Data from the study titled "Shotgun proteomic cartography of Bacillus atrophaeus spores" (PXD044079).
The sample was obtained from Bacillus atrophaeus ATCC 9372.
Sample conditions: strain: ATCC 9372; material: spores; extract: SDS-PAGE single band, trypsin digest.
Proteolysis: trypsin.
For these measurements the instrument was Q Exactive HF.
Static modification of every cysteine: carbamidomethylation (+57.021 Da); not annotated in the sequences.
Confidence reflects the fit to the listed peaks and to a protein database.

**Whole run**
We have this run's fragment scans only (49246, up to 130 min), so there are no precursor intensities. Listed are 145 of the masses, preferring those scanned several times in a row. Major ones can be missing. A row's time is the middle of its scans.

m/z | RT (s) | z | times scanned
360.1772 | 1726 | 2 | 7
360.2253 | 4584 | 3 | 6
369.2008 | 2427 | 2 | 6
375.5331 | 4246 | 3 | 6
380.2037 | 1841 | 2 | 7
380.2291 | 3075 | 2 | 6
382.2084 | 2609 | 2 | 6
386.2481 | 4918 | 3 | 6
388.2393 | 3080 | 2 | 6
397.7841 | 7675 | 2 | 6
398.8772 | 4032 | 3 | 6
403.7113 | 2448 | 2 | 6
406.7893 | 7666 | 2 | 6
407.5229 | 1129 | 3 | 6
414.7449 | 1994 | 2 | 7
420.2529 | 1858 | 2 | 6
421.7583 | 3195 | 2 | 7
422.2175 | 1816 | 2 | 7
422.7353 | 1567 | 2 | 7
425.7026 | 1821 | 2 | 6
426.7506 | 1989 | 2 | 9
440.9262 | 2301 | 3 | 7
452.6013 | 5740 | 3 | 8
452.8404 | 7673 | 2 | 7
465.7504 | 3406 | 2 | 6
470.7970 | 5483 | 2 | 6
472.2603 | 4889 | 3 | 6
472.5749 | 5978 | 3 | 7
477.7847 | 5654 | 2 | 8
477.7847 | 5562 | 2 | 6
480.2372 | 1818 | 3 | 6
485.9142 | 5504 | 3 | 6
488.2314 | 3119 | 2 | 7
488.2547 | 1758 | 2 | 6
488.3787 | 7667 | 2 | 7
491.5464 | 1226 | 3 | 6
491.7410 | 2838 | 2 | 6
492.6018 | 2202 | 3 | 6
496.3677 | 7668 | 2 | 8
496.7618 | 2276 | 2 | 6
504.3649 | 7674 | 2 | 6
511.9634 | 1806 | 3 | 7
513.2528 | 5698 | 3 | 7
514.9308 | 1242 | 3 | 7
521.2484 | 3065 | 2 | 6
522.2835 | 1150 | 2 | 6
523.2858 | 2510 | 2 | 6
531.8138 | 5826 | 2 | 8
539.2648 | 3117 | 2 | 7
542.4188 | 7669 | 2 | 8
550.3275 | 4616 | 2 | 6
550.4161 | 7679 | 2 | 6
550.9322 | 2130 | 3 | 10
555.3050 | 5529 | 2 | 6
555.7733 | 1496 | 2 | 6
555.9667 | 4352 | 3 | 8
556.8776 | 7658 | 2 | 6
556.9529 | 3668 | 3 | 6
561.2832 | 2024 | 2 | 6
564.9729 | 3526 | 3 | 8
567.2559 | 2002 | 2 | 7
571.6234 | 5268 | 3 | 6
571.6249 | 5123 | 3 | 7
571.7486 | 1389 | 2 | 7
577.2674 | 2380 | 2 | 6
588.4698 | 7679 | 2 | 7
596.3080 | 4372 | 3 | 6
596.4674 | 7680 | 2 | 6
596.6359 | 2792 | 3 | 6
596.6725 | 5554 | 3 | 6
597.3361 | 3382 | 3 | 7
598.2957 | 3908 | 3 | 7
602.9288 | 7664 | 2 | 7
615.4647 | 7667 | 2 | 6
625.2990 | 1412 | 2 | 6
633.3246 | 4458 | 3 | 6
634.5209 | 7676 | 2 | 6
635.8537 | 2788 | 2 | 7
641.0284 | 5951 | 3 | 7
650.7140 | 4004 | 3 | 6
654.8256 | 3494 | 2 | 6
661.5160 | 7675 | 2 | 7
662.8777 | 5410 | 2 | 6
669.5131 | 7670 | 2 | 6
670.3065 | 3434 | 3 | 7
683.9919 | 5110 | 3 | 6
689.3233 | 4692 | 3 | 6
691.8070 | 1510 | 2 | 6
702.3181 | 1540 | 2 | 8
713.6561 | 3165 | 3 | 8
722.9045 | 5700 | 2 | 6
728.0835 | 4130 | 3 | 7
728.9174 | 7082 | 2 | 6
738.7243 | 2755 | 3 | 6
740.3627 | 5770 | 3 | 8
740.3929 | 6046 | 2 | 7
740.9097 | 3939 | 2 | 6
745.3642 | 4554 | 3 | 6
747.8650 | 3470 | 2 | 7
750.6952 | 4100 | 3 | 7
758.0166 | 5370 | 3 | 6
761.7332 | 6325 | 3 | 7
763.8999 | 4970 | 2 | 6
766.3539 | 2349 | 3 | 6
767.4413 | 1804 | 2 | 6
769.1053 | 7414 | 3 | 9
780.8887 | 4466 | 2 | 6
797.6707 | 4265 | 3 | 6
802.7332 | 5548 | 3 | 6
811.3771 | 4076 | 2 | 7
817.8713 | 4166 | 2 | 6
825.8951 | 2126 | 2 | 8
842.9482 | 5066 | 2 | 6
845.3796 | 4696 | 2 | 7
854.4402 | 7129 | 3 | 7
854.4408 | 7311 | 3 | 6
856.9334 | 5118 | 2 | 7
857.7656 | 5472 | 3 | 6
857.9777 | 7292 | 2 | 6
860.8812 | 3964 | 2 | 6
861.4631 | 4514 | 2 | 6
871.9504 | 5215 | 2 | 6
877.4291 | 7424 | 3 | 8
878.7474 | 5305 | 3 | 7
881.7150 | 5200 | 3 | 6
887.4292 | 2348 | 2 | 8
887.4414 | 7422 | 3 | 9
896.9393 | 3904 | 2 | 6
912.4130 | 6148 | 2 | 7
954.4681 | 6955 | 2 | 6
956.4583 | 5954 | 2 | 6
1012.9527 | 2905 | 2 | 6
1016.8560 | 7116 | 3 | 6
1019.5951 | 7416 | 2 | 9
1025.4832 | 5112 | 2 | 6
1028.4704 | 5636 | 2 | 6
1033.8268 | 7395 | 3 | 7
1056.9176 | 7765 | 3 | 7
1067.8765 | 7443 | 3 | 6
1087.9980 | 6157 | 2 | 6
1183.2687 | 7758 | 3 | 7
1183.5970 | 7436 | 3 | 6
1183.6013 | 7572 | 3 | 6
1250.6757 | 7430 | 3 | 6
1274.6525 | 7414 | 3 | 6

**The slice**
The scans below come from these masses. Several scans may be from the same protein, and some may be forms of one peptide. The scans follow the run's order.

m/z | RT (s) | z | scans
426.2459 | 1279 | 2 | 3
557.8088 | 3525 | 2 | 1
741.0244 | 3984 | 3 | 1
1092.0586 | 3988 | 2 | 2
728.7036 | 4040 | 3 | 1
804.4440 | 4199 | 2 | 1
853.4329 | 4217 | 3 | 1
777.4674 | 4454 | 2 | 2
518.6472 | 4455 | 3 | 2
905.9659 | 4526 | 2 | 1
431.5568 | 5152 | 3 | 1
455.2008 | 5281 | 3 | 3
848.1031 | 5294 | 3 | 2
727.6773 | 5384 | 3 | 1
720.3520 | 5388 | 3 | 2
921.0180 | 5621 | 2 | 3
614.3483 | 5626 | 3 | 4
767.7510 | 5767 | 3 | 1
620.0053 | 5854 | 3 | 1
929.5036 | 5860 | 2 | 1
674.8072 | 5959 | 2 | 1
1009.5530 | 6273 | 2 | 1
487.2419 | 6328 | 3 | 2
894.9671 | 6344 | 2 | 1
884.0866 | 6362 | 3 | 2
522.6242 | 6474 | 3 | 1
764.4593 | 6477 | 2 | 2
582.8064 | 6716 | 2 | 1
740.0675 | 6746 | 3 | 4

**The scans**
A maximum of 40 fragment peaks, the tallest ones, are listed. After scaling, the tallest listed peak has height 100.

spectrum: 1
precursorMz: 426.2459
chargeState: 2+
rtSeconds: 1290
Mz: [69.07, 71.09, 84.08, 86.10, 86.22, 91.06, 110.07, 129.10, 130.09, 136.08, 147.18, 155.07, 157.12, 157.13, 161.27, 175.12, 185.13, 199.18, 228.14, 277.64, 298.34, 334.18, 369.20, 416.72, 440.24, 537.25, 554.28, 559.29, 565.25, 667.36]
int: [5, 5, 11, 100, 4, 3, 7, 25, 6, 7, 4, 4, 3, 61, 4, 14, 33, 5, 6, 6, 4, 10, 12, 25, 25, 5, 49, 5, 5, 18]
Proposed peptide: ALINAGHR [99%]
Annotation: 86.10: imm(L/I) | 157.13: a2 | 554.28: y5 | 185.13: b2 | 440.24: y4 | 667.36: y6 | 175.12: y1 | 369.20: y3 | 334.18: y6²⁺ | 110.07: imm(H) | 277.64: y5²⁺ | 228.14: internal IN | 537.25: y5-NH3

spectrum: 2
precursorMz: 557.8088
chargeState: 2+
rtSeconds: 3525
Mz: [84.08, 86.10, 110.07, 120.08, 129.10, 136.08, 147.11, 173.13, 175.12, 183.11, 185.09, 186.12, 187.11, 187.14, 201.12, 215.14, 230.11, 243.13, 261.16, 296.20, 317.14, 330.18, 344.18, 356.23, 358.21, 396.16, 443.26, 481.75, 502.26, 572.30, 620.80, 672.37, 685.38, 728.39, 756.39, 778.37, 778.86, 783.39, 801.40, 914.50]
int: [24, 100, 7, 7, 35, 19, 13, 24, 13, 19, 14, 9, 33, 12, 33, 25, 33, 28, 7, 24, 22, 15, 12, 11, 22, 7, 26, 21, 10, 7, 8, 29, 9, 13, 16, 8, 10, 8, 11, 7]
Proposed peptide: SVTVVEAGPAGK [60%]
Annotation: 129.10: y1-H2O | 187.11: b2 | 84.08: imm(K-NH3) | 147.11: y1 | 728.39: y8 | 186.12: y2-H2O

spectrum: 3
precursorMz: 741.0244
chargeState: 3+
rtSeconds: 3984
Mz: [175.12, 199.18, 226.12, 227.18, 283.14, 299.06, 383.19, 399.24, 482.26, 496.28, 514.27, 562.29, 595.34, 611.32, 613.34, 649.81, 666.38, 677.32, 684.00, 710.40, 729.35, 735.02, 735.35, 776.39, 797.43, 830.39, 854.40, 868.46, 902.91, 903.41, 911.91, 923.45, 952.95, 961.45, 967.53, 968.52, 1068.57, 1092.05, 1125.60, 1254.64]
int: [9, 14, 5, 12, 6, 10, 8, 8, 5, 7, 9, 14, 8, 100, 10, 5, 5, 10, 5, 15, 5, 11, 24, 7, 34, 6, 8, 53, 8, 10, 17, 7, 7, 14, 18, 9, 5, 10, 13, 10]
Proposed peptide: GNKVDVVKGEAYFVDSNSVR with a calcium ion in place of two protons (+37.947 Da) (unlocalised) [40%]
Annotation: 735.35: p-NH3³⁺ | 911.91: y16²⁺ | 562.29: y5 | 961.45: y17²⁺ | 735.02: p-H2O³⁺ | 677.32: y6 | 903.41: y16-NH3²⁺ | 175.12: y1 | 399.24: b4 | 854.40: y15²⁺ | 902.91: y16-H2O²⁺ | 952.95: y17-NH3²⁺ | 776.39: y7 | 923.45: y8 | 830.39: b15²⁺ | 283.14: b3-NH3 | 649.81: b12²⁺ | 684.00: y18³⁺

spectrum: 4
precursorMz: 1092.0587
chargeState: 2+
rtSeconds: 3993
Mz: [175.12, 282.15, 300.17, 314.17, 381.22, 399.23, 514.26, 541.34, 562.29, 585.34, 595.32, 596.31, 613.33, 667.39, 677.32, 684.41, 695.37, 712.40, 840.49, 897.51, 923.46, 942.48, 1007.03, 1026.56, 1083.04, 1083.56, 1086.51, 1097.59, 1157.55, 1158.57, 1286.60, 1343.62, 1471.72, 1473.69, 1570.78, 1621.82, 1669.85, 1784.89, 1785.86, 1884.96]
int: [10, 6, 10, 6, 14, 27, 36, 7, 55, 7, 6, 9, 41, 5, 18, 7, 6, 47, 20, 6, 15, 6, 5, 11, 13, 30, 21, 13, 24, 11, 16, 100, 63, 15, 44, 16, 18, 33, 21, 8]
Proposed peptide: GNKVDVVKGEAYFVDSNSVR [99%]
Annotation: 1343.62: y12 | 1471.72: y13 | 562.29: y5 | 712.40: b7 | 1570.78: y14 | 613.33: b6 | 514.26: b5 | 1784.89: y16 | 1083.56: p-NH3²⁺ | 399.23: b4 | 1157.55: y10 | 1086.51: y9 | 840.49: b8 | 1669.85: y15 | 677.32: y6 | 1286.60: y11 | 1621.82: b15 | 923.46: y8 | 381.22: b4-H2O | 1097.59: b11 | 1083.04: p-H2O²⁺ | 1026.56: b10 | 175.12: y1 | 300.17: b3 | 596.31: b6-NH3 | 684.41: a7 | 585.34: a6 | 695.37: b7-NH3 | 282.15: b3-H2O | 942.48: y17²⁺ | 314.17: internal VDV | 897.51: b9 | 595.32: b6-H2O

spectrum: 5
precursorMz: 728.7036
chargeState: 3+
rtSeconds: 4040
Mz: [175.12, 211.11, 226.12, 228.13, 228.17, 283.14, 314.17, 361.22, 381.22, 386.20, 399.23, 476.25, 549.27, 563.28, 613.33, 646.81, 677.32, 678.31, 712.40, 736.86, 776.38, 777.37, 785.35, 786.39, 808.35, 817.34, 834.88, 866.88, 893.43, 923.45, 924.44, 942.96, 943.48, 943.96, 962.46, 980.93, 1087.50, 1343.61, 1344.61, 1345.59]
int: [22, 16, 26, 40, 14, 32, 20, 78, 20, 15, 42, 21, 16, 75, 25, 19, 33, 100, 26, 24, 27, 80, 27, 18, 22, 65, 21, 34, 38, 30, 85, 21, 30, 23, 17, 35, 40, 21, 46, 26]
Relative to scan 4, this peptide measures about 0.99 Da heavier. Recurring here: that scan's b4, b6, b7 and y1. Shifted by that mass: scan 4's y5 to 563.28, y6 to 678.31, y8 to 924.44, y9 to 1087.50, y12 to 1344.61.
Proposed peptide: GNKVDVVKGEAYFVDSN[Deamidated]SVR [98%]
Annotation: 678.31: y6 | 924.44: y8 | 777.37: y7 | 361.22: y3 | 563.28: y5 | 1344.61: y12 | 399.23: b4 | 1087.50: y9 | 893.43: y16²⁺ | 283.14: b3-NH3 | 712.40: b7 | 613.33: b6 | 736.86: y13²⁺ | 175.12: y1 | 942.96: y17²⁺ | 476.25: y4 | 381.22: b4-H2O | 314.17: internal VDV | 786.39: y14²⁺ | 386.20: internal KGEA | 228.17: internal KV

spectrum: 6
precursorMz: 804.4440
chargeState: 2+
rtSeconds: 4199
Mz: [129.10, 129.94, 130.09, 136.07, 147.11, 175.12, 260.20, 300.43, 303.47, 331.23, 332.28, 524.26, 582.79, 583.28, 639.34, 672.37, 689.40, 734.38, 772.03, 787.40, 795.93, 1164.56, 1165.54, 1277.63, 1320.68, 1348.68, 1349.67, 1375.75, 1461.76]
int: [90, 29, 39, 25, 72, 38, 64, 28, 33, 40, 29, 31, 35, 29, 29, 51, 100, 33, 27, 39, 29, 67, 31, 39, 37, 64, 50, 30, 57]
Proposed peptide: YSDRVLNSTGALALK [90%]
Annotation: 129.10: y1-H2O | 147.11: y1 | 1164.56: b11 | 1348.68: b13 | 260.20: y2 | 1461.76: b14 | 331.23: y3 | 1277.63: b12 | 130.09: y1-NH3 | 1320.68: a13 | 582.79: b11²⁺ | 734.38: b6 | 795.93: p-NH3²⁺ | 639.34: b12²⁺ | 136.07: imm(Y)

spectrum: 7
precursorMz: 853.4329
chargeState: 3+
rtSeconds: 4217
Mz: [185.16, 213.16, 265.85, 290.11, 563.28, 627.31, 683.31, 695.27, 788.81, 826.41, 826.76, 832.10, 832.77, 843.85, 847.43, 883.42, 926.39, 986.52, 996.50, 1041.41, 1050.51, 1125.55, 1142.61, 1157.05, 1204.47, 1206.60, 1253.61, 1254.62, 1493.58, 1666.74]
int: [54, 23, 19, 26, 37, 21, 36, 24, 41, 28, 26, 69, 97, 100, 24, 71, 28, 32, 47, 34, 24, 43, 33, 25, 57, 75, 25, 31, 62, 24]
Proposed peptide: RPNTDELGLEQVGVEM[Oxidation]TDRGVVK [90%]
Annotation: 1206.60: y11 | 883.42: b8 | 832.10: p-CH4SO³⁺ | 996.50: b9 | 1125.55: b10 | 563.28: b10²⁺ | 1142.61: y11-CH4SO | 986.52: y9-CH4SO | 1254.62: b11 iso1 | 826.41: b7 | 1253.61: b11 | 1157.05: b21²⁺ | 1050.51: y9 | 847.43: p-H2O³⁺ | 627.31: b11²⁺

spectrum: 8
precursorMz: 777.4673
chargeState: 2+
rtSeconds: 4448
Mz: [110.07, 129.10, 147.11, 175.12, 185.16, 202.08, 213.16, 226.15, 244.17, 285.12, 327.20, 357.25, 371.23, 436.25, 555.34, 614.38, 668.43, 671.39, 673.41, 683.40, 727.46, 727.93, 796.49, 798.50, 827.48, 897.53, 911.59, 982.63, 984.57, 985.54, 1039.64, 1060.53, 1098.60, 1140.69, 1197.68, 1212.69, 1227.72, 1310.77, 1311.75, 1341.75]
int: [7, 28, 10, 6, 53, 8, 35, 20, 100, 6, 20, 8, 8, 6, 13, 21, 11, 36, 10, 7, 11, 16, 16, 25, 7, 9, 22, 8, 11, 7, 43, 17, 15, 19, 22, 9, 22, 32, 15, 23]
Proposed peptide: VLNSTGALALKEIPK [99%]
Annotation: 244.17: y2 | 185.16: a2 | 1039.64: y10 | 671.39: y13²⁺ | 213.16: b2 | 1310.77: b13 | 129.10: y1-H2O | 798.50: y7 | 1341.75: y13 | 1197.68: b12 | 911.59: y8 | 1227.72: y12 | 614.38: y5 | 327.20: b3 | 226.15: y2-H2O | 1140.69: y11 | 727.93: y14²⁺ | 727.46: y6 | 147.11: y1 | 357.25: y3 | 982.63: y9 | 202.08: internal NS

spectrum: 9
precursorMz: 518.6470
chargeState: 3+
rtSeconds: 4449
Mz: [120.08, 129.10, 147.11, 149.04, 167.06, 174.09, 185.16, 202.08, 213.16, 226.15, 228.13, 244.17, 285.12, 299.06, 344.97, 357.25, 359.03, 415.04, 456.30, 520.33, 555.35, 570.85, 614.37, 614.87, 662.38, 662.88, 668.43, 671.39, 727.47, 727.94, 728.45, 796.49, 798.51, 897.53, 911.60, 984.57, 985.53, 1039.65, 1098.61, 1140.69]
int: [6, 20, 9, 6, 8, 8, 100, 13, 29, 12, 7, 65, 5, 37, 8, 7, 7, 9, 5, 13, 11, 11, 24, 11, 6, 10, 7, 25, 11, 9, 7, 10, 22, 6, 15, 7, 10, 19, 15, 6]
Same neutral mass as scan 8, in a different charge state and at about the same time. The peaks in common include that scan's y3, y6, y7, y8, y10, y11, y13²⁺ and y14²⁺.
Proposed peptide: VLNSTGALALKEIPK [99%]
Annotation: 185.16: a2 | 244.17: y2 | 213.16: b2 | 671.39: y13²⁺ | 614.37: y12²⁺ | 798.51: y7 | 129.10: y1-H2O | 1039.65: y10 | 911.60: y8 | 202.08: internal NS | 520.33: y10²⁺ | 226.15: y2-H2O | 570.85: y11²⁺ | 727.47: y6 | 662.88: y13-NH3²⁺ | 727.94: y14²⁺ | 147.11: y1 | 174.09: internal NS-CO | 228.13: internal LN | 357.25: y3 | 662.38: y13-H2O²⁺ | 1140.69: y11 | 456.30: y8²⁺

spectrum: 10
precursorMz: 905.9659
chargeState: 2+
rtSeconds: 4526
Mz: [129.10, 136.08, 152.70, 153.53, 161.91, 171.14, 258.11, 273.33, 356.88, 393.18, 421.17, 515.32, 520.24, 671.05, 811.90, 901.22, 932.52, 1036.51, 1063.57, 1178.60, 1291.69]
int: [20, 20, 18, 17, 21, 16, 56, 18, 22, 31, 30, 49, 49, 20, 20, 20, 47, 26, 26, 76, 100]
Proposed peptide: EGAYVIDMTTSKPSLAK [90%]
Annotation: 1291.69: y12 | 1178.60: y11 | 258.11: b3 | 515.32: y5 | 520.24: b5 | 421.17: b4 | 1063.57: y10 | 129.10: y1-H2O | 136.08: imm(Y)

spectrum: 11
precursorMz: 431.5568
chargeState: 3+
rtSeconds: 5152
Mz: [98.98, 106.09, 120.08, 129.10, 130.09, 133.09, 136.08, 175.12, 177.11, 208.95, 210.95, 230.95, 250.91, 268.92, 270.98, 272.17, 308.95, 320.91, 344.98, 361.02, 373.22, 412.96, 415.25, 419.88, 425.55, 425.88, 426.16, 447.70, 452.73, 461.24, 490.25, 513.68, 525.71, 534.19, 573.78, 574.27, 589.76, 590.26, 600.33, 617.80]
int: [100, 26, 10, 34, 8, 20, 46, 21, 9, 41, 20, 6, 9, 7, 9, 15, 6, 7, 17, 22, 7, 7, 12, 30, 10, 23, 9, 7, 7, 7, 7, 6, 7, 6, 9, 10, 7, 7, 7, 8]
Proposed peptide: no confident match

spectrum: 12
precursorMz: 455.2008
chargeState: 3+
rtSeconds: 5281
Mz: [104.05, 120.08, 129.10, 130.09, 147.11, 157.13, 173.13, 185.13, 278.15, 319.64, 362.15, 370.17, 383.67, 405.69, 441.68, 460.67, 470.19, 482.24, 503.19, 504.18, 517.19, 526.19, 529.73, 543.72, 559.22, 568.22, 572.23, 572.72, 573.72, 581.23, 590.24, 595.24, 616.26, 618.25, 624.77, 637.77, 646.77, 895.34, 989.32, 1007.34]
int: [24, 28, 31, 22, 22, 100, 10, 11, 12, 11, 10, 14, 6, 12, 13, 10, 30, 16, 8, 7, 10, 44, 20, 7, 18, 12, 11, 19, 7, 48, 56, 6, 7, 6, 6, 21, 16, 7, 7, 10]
Proposed peptide: ALSLNETDGFMK with a calcium ion in place of two protons (+37.947 Da); the site is not settled [40%]
Annotation: 157.13: a2 | 590.24: y10²⁺ | 581.23: y10-H2O²⁺ | 129.10: y1-H2O | 120.08: imm(F) | 104.05: imm(M) | 147.11: y1 | 130.09: y1-NH3 | 637.77: y11-H2O²⁺ | 482.24: y4 | 646.77: y11²⁺ | 278.15: y2 | 185.13: b2

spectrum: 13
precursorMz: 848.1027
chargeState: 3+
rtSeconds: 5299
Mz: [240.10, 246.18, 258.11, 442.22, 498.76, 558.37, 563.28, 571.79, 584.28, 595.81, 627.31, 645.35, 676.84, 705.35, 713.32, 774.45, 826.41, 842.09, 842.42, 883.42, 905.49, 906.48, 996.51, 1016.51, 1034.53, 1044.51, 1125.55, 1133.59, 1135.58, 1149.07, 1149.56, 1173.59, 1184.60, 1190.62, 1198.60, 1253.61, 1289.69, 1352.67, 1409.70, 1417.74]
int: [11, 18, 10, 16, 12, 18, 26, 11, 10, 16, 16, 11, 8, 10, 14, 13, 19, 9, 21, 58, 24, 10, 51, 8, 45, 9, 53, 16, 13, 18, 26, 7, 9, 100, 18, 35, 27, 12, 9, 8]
Against scan 7, the neutral mass is about 15.99 Da lighter. Recurring here: scan 7's b7, b8, b9, b10, b10²⁺, b11 and b11²⁺. Moved by the same mass, divided by the ion's charge: scan 7's b21²⁺ to 1149.07, y9 to 1034.53, y11 to 1190.62.
Proposed peptide: RPNTDELGLEQVGVEMTDRGVVK [99%]
Annotation: 1190.62: y11 | 883.42: b8 | 1125.55: b10 | 996.51: b9 | 1034.53: y9 | 1253.61: b11 | 1289.69: y12 | 563.28: b10²⁺ | 905.49: y8 | 842.42: p-NH3³⁺ | 826.41: b7 | 246.18: y2 | 558.37: y5 | 1198.60: b22²⁺ | 1149.07: b21²⁺ | 627.31: b11²⁺ | 595.81: y11²⁺ | 1133.59: y10 | 442.22: b8²⁺ | 713.32: b6 | 774.45: y7 | 498.76: b9²⁺ | 1352.67: b12 | 240.10: internal EQ-H2O | 645.35: y12²⁺ | 584.28: b5 | 258.11: internal EQ | 705.35: b13²⁺ | 906.48: y17-H2O²⁺ | 1409.70: b13 | 1184.60: y22-H2O²⁺ | 842.09: p-H2O³⁺ | 676.84: b12²⁺ | 1417.74: y13 | 1016.51: y9-H2O | 1173.59: y11-NH3

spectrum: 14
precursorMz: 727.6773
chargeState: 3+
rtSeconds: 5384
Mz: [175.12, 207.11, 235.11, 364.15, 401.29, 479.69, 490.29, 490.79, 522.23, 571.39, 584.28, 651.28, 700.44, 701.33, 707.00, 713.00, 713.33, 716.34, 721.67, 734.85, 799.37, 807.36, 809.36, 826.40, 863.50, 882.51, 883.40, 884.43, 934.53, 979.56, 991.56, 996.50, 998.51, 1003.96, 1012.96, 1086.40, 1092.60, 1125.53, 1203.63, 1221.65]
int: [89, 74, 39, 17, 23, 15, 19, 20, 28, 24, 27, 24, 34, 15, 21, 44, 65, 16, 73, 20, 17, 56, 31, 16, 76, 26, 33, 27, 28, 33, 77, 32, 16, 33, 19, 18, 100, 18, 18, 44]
Compared with scan 13, the neutral mass is about 361.28 Da lighter. Recurring here: that scan's b5, b6, b7 and b9.
Proposed peptide: RPNTDELGLEQVGVEMTDR, carrying a sodium ion in place of a proton (+21.982 Da) at an undetermined site [90%]
Annotation: 175.12: y1 | 721.67: p-H2O³⁺ | 713.33: b6 | 807.36: y7 | 1003.96: b18²⁺ | 996.50: b9 | 522.23: y4 | 584.28: b5 | 651.28: y5 | 734.85: y13²⁺ | 1012.96: y18²⁺ | 799.37: y14²⁺ | 716.34: b13²⁺ | 826.40: b7

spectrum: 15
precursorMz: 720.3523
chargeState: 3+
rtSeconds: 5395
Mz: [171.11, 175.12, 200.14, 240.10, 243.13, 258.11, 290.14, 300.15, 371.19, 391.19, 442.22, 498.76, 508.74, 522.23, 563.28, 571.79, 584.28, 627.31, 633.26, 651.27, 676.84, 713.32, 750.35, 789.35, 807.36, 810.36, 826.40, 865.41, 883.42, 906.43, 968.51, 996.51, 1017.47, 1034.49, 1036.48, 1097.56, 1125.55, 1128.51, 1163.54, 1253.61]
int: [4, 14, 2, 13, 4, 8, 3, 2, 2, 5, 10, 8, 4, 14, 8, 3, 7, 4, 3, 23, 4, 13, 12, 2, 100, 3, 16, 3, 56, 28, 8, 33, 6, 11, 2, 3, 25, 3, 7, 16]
Relative to scan 14, the neutral mass is about 21.97 Da lighter. The peaks in common include that scan's b5, b6, b7, b9, y1, y4, y5 and y7.
Proposed peptide: RPNTDELGLEQVGVEMTDR [99%]
Annotation: 807.36: y7 | 883.42: b8 | 996.51: b9 | 906.43: y8 | 1125.55: b10 | 651.27: y5 | 826.40: b7 | 1253.61: b11 | 522.23: y4 | 175.12: y1 | 713.32: b6 | 240.10: internal EQ-H2O | 750.35: y6 | 1034.49: y9 | 442.22: b8²⁺ | 258.11: internal EQ | 498.76: b9²⁺ | 968.51: a9 | 563.28: b10²⁺ | 1163.54: y10 | 584.28: b5 | 1017.47: y9-NH3 | 391.19: y3 | 627.31: b11²⁺ | 243.13: internal EL | 676.84: b12²⁺ | 171.11: internal LG | 508.74: y9-H2O²⁺ | 1097.56: a10 | 633.26: y5-H2O | 865.41: b8-H2O | 290.14: y2 | 300.15: internal ELG | 789.35: y7-H2O | 371.19: internal LEQ

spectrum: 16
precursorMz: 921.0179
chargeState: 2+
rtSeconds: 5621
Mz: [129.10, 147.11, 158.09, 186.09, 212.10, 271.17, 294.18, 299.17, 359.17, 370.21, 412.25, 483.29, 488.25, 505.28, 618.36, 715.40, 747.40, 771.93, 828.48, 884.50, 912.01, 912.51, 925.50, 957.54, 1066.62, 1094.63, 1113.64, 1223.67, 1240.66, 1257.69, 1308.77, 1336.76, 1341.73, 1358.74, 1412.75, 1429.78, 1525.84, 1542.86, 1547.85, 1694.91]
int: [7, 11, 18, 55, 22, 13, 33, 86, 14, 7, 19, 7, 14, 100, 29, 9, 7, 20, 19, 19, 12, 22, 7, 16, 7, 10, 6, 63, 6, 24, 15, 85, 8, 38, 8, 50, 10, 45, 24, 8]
Proposed peptide: NAILATGSRPIELPNFK [99%]
Annotation: 505.28: y4 | 299.17: b3 | 1336.76: b13 | 1223.67: b12 | 186.09: b2 | 1429.78: y13 | 1542.86: y14 | 1358.74: y12 | 294.18: y2 | 618.36: y5 | 1257.69: y11 | 1547.85: b15 | 912.51: p-NH3²⁺ | 212.10: internal PN | 771.93: y14²⁺ | 884.50: b9 | 828.48: y15²⁺ | 412.25: b4 | 158.09: a2 | 957.54: y8 | 1308.77: a13 | 359.17: internal PNF | 488.25: y4-NH3 | 271.17: a3 | 912.01: p-H2O²⁺ | 147.11: y1 | 1525.84: y14-NH3 | 1094.63: b11 | 715.40: y13²⁺ | 1341.73: y12-NH3 | 1412.75: y13-NH3 | 1694.91: b16 | 483.29: b5 | 747.40: y6 | 129.10: y1-H2O | 1113.64: y9 | 1240.66: y11-NH3

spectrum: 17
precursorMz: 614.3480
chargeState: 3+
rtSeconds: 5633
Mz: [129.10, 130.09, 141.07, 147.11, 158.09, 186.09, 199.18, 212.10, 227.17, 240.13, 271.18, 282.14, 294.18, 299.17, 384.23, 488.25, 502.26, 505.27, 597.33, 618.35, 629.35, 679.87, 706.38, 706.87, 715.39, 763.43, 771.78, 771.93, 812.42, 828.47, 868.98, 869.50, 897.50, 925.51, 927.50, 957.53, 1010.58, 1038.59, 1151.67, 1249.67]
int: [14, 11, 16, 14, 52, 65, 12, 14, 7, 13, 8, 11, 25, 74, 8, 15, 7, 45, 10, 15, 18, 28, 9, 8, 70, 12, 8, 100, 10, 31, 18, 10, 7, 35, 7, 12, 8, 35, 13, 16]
Same neutral mass as scan 16, at another charge and at about the same time. Shared peaks include scan 16's y1, y2, y4, y5, y8, y13²⁺, y14²⁺ and y15²⁺.
Proposed peptide: NAILATGSRPIELPNFK [99%]
Annotation: 771.93: y14²⁺ | 299.17: b3 | 715.39: y13²⁺ | 186.09: b2 | 158.09: a2 | 505.27: y4 | 828.47: y15²⁺ | 679.87: y12²⁺ | 294.18: y2 | 629.35: y11²⁺ | 618.35: y5 | 488.25: y4-NH3 | 212.10: internal PN | 147.11: y1 | 129.10: y1-H2O | 763.43: y14-NH3²⁺ | 199.18: internal IL-CO | 957.53: y8 | 130.09: y1-NH3 | 282.14: b3-NH3 | 706.38: y13-H2O²⁺ | 271.18: a3 | 706.87: y13-NH3²⁺ | 227.17: internal IL

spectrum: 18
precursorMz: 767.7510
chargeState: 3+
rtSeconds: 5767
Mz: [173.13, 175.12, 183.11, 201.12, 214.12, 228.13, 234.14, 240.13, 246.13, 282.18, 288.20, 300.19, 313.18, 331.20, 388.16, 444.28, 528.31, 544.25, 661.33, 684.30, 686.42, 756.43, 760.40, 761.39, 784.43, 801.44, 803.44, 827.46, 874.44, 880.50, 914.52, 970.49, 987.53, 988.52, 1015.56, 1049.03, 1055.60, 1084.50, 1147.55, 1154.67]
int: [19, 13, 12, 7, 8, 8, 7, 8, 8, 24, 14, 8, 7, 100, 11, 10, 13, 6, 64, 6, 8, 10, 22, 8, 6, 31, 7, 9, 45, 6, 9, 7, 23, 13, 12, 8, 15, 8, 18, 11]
Proposed peptide: VTVVEKATLGGVCLNVGCIPSK [99%]
Annotation: 331.20: y3 | 661.33: y6 | 874.44: y8 | 282.18: b3-H2O | 987.53: y9 | 760.40: y7 | 173.13: a2 | 1147.55: y10 | 1055.60: b11 | 528.31: b5 | 183.11: b2-H2O | 1154.67: b12 | 388.16: internal CLN | 444.28: y4 | 228.13: internal LN | 214.12: internal NV | 300.19: b3 | 313.18: y3-H2O | 234.14: y2 | 970.49: y9-NH3 | 201.12: b2

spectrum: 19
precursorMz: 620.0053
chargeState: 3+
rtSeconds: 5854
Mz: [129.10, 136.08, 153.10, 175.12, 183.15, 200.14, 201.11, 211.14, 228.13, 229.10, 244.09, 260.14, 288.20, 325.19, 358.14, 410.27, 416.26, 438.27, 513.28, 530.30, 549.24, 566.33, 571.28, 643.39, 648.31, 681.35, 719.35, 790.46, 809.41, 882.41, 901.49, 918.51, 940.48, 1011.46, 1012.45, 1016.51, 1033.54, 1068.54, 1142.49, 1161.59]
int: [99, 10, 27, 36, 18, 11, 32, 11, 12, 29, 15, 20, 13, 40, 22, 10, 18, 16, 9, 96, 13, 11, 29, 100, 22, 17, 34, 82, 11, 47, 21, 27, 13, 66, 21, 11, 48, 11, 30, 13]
Proposed peptide: MKPINIQDQFLNQIR [98%]
Annotation: 643.39: y5 | 530.30: y4 | 790.46: y6 | 1033.54: y8 | 325.19: internal PIN | 175.12: y1 | 918.51: y7 | 901.49: y7-NH3 | 260.14: b2 | 416.26: y3 | 183.15: internal PI-CO | 681.35: internal PINIQD | 438.27: internal PINI | 244.09: internal QD | 940.48: b8 | 1161.59: y9 | 288.20: y2 | 228.13: internal IN | 1068.54: b9 | 1016.51: y8-NH3 | 200.14: internal IN-CO | 211.14: internal PI | 566.33: internal PINIQ | 513.28: y4-NH3

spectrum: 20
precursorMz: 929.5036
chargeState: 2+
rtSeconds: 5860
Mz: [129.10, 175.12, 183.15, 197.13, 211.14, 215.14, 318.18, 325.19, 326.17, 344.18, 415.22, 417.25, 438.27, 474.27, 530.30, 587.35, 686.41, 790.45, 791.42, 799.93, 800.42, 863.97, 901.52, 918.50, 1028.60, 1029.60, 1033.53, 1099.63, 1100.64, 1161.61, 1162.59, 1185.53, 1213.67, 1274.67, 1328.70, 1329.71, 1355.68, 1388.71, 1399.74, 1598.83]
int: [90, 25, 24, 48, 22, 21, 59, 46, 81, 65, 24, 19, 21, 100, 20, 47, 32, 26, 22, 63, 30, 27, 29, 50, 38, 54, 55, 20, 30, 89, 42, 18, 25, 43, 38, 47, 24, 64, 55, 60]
Same neutral mass as scan 19, at another charge and at about the same time. The peaks in common include scan 19's y1, y4, y6, y7, y8 and y9.
Proposed peptide: MKPINIQDQFLNQIR [99%]
Annotation: 1161.61: y9 | 1388.71: y11 | 799.93: y13²⁺ | 1598.83: y13 | 1033.53: y8 | 918.50: y7 | 1329.71: b11 iso1 | 325.19: internal PIN | 1274.67: y10 | 1328.70: b11 | 863.97: y14²⁺ | 790.45: y6 | 175.12: y1 | 791.42: y13-NH3²⁺ | 530.30: y4
Probable co-eluting peptide: ITEIANNAGATIVIGVGGGK/2 at m/z 928.02, with 215.14: b2 | 318.18: y4 | 344.18: b3 | 686.41: y8 | 1028.60: y12 | 1099.63: y13 | 1213.67: y14

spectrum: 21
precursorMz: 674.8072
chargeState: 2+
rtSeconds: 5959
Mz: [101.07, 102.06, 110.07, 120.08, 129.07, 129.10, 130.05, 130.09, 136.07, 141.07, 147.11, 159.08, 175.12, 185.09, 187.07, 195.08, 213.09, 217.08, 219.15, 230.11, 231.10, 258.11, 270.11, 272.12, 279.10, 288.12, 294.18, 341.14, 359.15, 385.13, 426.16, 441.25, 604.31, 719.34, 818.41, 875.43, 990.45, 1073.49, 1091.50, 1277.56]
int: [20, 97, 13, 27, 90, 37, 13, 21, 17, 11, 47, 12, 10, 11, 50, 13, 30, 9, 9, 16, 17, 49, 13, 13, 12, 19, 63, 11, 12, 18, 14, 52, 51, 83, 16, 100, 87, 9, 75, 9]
Proposed peptide: AGETDGVDYFFK [99%]
Annotation: 875.43: y7 | 102.06: imm(E) | 129.07: b2 | 990.45: y8 | 719.34: y5 | 1091.50: y9 | 294.18: y2 | 441.25: y3 | 604.31: y4 | 187.07: internal GE | 258.11: b3 | 147.11: y1 | 129.10: y1-H2O | 213.09: internal ET-H2O | 120.08: imm(F) | 130.09: y1-NH3 | 101.07: a2 | 288.12: internal GET | 231.10: internal ET | 136.07: imm(Y) | 230.11: a3 | 818.41: y6 | 426.16: internal DYF | 270.11: internal GET-H2O | 272.12: internal DGV | 159.08: internal GE-CO | 279.10: internal DY | 359.15: b4 | 341.14: b4-H2O | 217.08: internal TD | 1073.49: y9-H2O | 1277.56: y11

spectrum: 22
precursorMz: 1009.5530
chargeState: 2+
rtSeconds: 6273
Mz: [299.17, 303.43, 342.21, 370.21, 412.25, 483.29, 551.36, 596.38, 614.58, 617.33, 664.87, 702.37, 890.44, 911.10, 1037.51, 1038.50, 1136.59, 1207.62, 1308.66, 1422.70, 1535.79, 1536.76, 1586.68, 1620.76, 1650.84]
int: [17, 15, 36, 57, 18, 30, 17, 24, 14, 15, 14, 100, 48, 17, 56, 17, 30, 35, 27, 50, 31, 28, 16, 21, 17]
Proposed peptide: AAAGVILNTAVFSTPGSSGAVK [90%]
Annotation: 702.37: y8 | 370.21: b5 | 1037.51: y11 | 1422.70: y15 | 890.44: y10 | 342.21: a5 | 1207.62: y13 | 1535.79: y16 | 483.29: b6 | 1136.59: y12 | 1308.66: y14 | 596.38: b7 | 299.17: internal AAGV

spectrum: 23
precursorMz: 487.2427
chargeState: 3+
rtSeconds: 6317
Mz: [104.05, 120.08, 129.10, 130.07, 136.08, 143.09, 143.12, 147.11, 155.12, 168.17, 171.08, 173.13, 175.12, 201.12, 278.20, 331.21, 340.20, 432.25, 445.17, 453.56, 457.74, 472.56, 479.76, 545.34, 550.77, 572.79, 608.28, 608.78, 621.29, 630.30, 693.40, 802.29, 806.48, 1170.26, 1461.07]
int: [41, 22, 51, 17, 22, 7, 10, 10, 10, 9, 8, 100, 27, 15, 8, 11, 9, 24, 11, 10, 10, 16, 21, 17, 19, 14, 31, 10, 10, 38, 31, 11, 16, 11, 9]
Proposed peptide: TVDADYVLITVGR with a calcium ion in place of two protons (+37.947 Da) (unlocalised) [90%]
Annotation: 173.13: a2 | 630.30: y11²⁺ | 175.12: y1 | 432.25: y4 | 136.08: imm(Y) | 545.34: y5 | 201.12: b2 | 572.79: y10²⁺ | 802.29: b7 | 331.21: y3 | 621.29: y11-H2O²⁺ | 453.56: y12³⁺

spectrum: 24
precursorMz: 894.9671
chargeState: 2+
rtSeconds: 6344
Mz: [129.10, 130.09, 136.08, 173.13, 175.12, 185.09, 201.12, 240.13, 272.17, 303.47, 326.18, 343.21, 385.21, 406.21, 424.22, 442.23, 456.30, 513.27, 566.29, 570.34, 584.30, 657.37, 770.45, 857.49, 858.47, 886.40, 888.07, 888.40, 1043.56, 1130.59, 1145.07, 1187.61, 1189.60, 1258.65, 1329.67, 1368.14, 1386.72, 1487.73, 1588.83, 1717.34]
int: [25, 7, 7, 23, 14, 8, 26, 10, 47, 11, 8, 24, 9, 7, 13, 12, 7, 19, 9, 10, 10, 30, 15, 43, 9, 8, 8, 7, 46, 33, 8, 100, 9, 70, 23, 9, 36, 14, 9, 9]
Proposed peptide: SITTGAAGSWSLSNLAPR [99%]
Annotation: 1187.61: y11 | 1258.65: y12 | 272.17: y2 | 1043.56: y9 | 857.49: y8 | 1386.72: y14 | 1130.59: y10 | 657.37: y6 | 201.12: b2 | 343.21: y3 | 1329.67: y13 | 173.13: a2 | 513.27: b6-H2O | 770.45: y7 | 1487.73: y15 | 175.12: y1 | 442.23: b5-H2O | 584.30: b7-H2O | 570.34: y5 | 1588.83: y16 | 385.21: b4-H2O | 326.18: y3-NH3 | 456.30: y4

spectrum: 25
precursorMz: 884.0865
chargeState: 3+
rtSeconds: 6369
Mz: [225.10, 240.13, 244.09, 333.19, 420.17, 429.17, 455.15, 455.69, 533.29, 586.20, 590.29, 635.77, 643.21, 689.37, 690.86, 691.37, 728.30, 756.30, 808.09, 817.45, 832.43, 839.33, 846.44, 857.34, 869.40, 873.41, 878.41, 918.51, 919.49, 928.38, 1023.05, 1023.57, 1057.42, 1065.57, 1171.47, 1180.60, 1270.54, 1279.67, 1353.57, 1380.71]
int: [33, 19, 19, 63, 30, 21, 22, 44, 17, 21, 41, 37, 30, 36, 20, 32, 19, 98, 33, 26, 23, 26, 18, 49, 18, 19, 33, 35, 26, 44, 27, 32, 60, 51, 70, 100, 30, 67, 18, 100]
Proposed peptide: HSDDMGITAENVTVDFTKVQEWK [99%]
Annotation: 1180.60: y9 | 1380.71: y11 | 756.30: b7 | 1171.47: b11 | 1279.67: y10 | 333.19: y2 | 1057.42: b10 | 1065.57: y8 | 857.34: b8 | 455.69: b9-H2O²⁺ | 928.38: b9 | 590.29: y4 | 635.77: b12²⁺ | 689.37: y5 | 918.51: y7 | 225.10: b2 | 878.41: p-NH3³⁺ | 1270.54: b12 | 420.17: b8-H2O²⁺ | 643.21: b6 | 839.33: b8-H2O | 817.45: y6 | 455.15: b4 | 586.20: b5 | 429.17: b8²⁺ | 690.86: y11²⁺ | 244.09: internal EN | 728.30: a7 | 1353.57: b13-H2O | 533.29: y8²⁺

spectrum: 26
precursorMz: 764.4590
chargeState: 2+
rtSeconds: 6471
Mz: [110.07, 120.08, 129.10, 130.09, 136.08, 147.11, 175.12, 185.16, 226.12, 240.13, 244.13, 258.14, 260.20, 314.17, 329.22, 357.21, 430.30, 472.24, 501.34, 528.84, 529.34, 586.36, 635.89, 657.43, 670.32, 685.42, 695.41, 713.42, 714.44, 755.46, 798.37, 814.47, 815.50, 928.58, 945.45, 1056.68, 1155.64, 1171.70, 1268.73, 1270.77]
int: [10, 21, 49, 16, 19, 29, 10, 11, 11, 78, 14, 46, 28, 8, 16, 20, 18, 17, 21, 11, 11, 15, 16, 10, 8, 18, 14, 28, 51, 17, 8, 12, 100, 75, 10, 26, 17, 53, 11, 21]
Proposed peptide: ASVVDKLTGGVAGLLK [99%]
Annotation: 815.50: y9 | 240.13: b3-H2O | 928.58: y10 | 1171.70: y12 | 714.44: y8 | 129.10: y1-H2O | 258.14: b3 | 147.11: y1 | 260.20: y2 | 713.42: b7 | 1056.68: y11 | 501.34: y5 | 1270.77: y13 | 357.21: b4 | 685.42: y14²⁺ | 430.30: y4 | 755.46: p-H2O²⁺ | 1155.64: b13 | 472.24: b5 | 635.89: y13²⁺ | 130.09: y1-NH3 | 329.22: a4 | 586.36: y12²⁺ | 695.41: b7-H2O | 244.13: internal DK | 814.47: b8 | 1268.73: b14 | 529.34: y11²⁺ iso1 | 528.84: y11²⁺ | 657.43: y7 | 314.17: internal VVD

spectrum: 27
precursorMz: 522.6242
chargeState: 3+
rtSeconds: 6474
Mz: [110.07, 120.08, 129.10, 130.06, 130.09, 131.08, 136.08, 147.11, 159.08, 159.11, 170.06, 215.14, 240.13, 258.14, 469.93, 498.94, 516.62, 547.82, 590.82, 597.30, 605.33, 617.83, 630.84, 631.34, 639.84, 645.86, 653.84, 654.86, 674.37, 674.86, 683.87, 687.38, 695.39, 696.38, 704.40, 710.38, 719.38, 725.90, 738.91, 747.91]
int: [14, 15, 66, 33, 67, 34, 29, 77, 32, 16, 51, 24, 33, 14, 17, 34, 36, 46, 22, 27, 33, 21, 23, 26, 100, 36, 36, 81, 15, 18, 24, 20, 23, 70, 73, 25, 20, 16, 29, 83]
Proposed peptide: ASVVDKLTGGVAGLLK and a calcium ion in place of two protons (+37.947 Da), position not fixed by the fragments [40%]
Annotation: 747.91: y15²⁺ | 654.86: y13²⁺ | 147.11: y1 | 704.40: y14²⁺ | 130.09: y1-NH3 | 129.10: y1-H2O | 516.62: p-H2O³⁺ | 645.86: y13-H2O²⁺ | 653.84: b14²⁺ | 131.08: a2 | 498.94: y15³⁺ | 240.13: b3-H2O | 605.33: y12²⁺ | 159.08: b2 | 738.91: y15-H2O²⁺ | 597.30: b13²⁺ | 710.38: b15²⁺ | 215.14: internal LT | 695.39: y14-H2O²⁺ | 469.93: y14³⁺ | 258.14: b3

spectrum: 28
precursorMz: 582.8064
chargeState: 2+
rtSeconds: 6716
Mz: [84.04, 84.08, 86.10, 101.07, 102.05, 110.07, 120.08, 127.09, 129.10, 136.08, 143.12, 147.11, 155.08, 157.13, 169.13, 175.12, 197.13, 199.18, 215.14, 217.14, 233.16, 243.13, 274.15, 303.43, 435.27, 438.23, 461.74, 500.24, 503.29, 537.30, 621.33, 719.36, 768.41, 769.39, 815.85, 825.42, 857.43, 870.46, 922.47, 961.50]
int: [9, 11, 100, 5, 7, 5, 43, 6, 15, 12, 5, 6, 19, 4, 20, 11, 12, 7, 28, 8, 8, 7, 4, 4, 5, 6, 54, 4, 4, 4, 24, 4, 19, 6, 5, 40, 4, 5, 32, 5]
Proposed peptide: ELPGFGEIFR [99%]
Annotation: 86.10: imm(L/I) | 461.74: y8²⁺ | 120.08: imm(F) | 825.42: y7 | 922.47: y8 | 215.14: a2 | 621.33: y5 | 155.08: internal PG | 768.41: y6 | 175.12: y1 | 84.04: imm(E-H2O) | 243.13: b2 | 102.05: a1 | 127.09: internal PG-CO | 435.27: y3

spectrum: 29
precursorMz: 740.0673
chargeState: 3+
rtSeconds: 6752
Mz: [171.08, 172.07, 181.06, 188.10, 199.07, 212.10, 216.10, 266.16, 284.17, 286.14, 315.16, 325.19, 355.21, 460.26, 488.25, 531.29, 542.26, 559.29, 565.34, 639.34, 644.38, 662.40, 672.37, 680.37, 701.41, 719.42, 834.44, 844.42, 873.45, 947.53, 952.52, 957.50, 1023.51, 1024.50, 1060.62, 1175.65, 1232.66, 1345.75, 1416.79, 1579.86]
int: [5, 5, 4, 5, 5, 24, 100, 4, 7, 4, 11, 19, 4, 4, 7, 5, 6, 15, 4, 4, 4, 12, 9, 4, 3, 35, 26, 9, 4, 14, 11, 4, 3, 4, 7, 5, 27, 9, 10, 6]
Proposed peptide: TNVPNIYAIGDIIDGPPLAHK [99%]
Annotation: 216.10: b2 | 719.42: y7 | 1232.66: y12 | 834.44: y8 | 212.10: internal PN | 325.19: internal PNI | 559.29: internal PNIYA | 947.53: y9 | 662.40: y6 | 315.16: b3 | 952.52: y18²⁺ | 1416.79: y14 | 1345.75: y13 | 672.37: internal PNIYAI | 284.17: y2 | 488.25: internal PNIY | 1060.62: y10 | 1579.86: y15 | 199.07: b2-NH3 | 1175.65: y11 | 188.10: a2 | 565.34: y5 | 286.14: internal IGD | 355.21: y3 | 873.45: b8 | 266.16: y2-H2O | 639.34: b6

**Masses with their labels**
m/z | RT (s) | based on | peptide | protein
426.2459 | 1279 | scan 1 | ALINAGHR | Dihydrolipoyl dehydrogenase (A0ABM5LVS4)
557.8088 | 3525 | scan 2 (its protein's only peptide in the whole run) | SVTVVEAGPAGK (uncertain) | sbcD, if the peptide is right (rests on one peptide)
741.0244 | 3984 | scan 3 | GNKVDVVKGEAYFVDSNSVR, carrying a calcium ion in place of two protons (+37.947 Da) at an undetermined site (only a guess) | Dihydrolipoyl dehydrogenase (A0ABM5LVS4), if the peptide is right
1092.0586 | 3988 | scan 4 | GNKVDVVKGEAYFVDSNSVR | Dihydrolipoyl dehydrogenase (A0ABM5LVS4)
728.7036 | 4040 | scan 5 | GNKVDVVKGEAYFVDSN[Deamidated]SVR | Dihydrolipoyl dehydrogenase (A0ABM5LVS4)
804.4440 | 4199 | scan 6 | YSDRVLNSTGALALK | Dihydrolipoyl dehydrogenase (A0ABM5LVS4)
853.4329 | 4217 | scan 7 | RPNTDELGLEQVGVEM[Oxidation]TDRGVVK | Dihydrolipoyl dehydrogenase (A0ABM5LVS4)
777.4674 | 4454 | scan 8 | VLNSTGALALKEIPK | Dihydrolipoyl dehydrogenase (A0ABM5LVS4)
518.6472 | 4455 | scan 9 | VLNSTGALALKEIPK | Dihydrolipoyl dehydrogenase (A0ABM5LVS4)
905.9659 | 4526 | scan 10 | EGAYVIDMTTSKPSLAK | Beta-hydroxyacid dehydrogenase (A0ABN3Z7Z6)
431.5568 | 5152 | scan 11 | not assigned | -
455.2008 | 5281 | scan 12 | ALSLNETDGFMK and a calcium ion in place of two protons (+37.947 Da), position not fixed by the fragments (only a guess) | Dihydrolipoyl dehydrogenase (A0ABM5LVS4), if the peptide is right
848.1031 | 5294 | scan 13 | RPNTDELGLEQVGVEMTDRGVVK | Dihydrolipoyl dehydrogenase (A0ABM5LVS4)
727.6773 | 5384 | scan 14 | RPNTDELGLEQVGVEMTDR, carrying a sodium ion in place of a proton (+21.982 Da) at an undetermined site | Dihydrolipoyl dehydrogenase (A0ABM5LVS4)
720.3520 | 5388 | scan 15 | RPNTDELGLEQVGVEMTDR | Dihydrolipoyl dehydrogenase (A0ABM5LVS4)
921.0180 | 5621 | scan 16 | NAILATGSRPIELPNFK | Dihydrolipoyl dehydrogenase (A0ABM5LVS4)
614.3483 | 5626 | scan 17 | NAILATGSRPIELPNFK | Dihydrolipoyl dehydrogenase (A0ABM5LVS4)
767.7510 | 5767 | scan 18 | VTVVEKATLGGVCLNVGCIPSK | Dihydrolipoyl dehydrogenase (A0ABM5LVS4)
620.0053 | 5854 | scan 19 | MKPINIQDQFLNQIR | hfq
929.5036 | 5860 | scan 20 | MKPINIQDQFLNQIR | hfq
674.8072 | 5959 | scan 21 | AGETDGVDYFFK | gmk
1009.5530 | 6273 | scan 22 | AAAGVILNTAVFSTPGSSGAVK | Molybdenum cofactor biosynthesis protein B (A0ABM5LZU2)
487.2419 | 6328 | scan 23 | TVDADYVLITVGR, carrying a calcium ion in place of two protons (+37.947 Da) at an undetermined site | Dihydrolipoyl dehydrogenase (A0ABM5LVS4)
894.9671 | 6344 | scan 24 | SITTGAAGSWSLSNLAPR | Beta-hydroxyacid dehydrogenase (A0ABN3Z7Z6)
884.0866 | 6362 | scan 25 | HSDDMGITAENVTVDFTKVQEWK | Dihydrolipoyl dehydrogenase (A0ABM5LVS4)
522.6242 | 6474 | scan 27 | ASVVDKLTGGVAGLLK with a calcium ion in place of two protons (+37.947 Da); the site is not settled (only a guess) | Dihydrolipoyl dehydrogenase (A0ABM5LVS4), if the peptide is right
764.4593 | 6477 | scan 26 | ASVVDKLTGGVAGLLK | Dihydrolipoyl dehydrogenase (A0ABM5LVS4)
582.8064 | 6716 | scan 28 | ELPGFGEIFR | Molybdenum cofactor biosynthesis protein B (A0ABM5LZU2)
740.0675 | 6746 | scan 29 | TNVPNIYAIGDIIDGPPLAHK | Dihydrolipoyl dehydrogenase (A0ABM5LVS4)

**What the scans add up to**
- Scans 1, 4, 5, 6, 7, 8, 9, 13, 14, 15, 16, 17, 18, 23, 25, 26 and 29: 12 peptides of Dihydrolipoyl dehydrogenase (BATR1942_05075, A0ABM5LVS4). These scans cover residues 35-64, 70-128, 142-177, 263-298 and 305-325 of its 470 residues. Scans 3, 12 and 27 may belong here too.
- Scans 10 and 24: 2 peptides of Beta-hydroxyacid dehydrogenase (BATR1942_04745, A0ABN3Z7Z6). These scans cover residues 88-104 and 206-223 of its 288 residues.
- Scans 22 and 28: 2 peptides of Molybdenum cofactor biosynthesis protein B (BATR1942_12465, A0ABM5LZU2). These scans cover residues 101-110 and 127-148 of its 171 residues.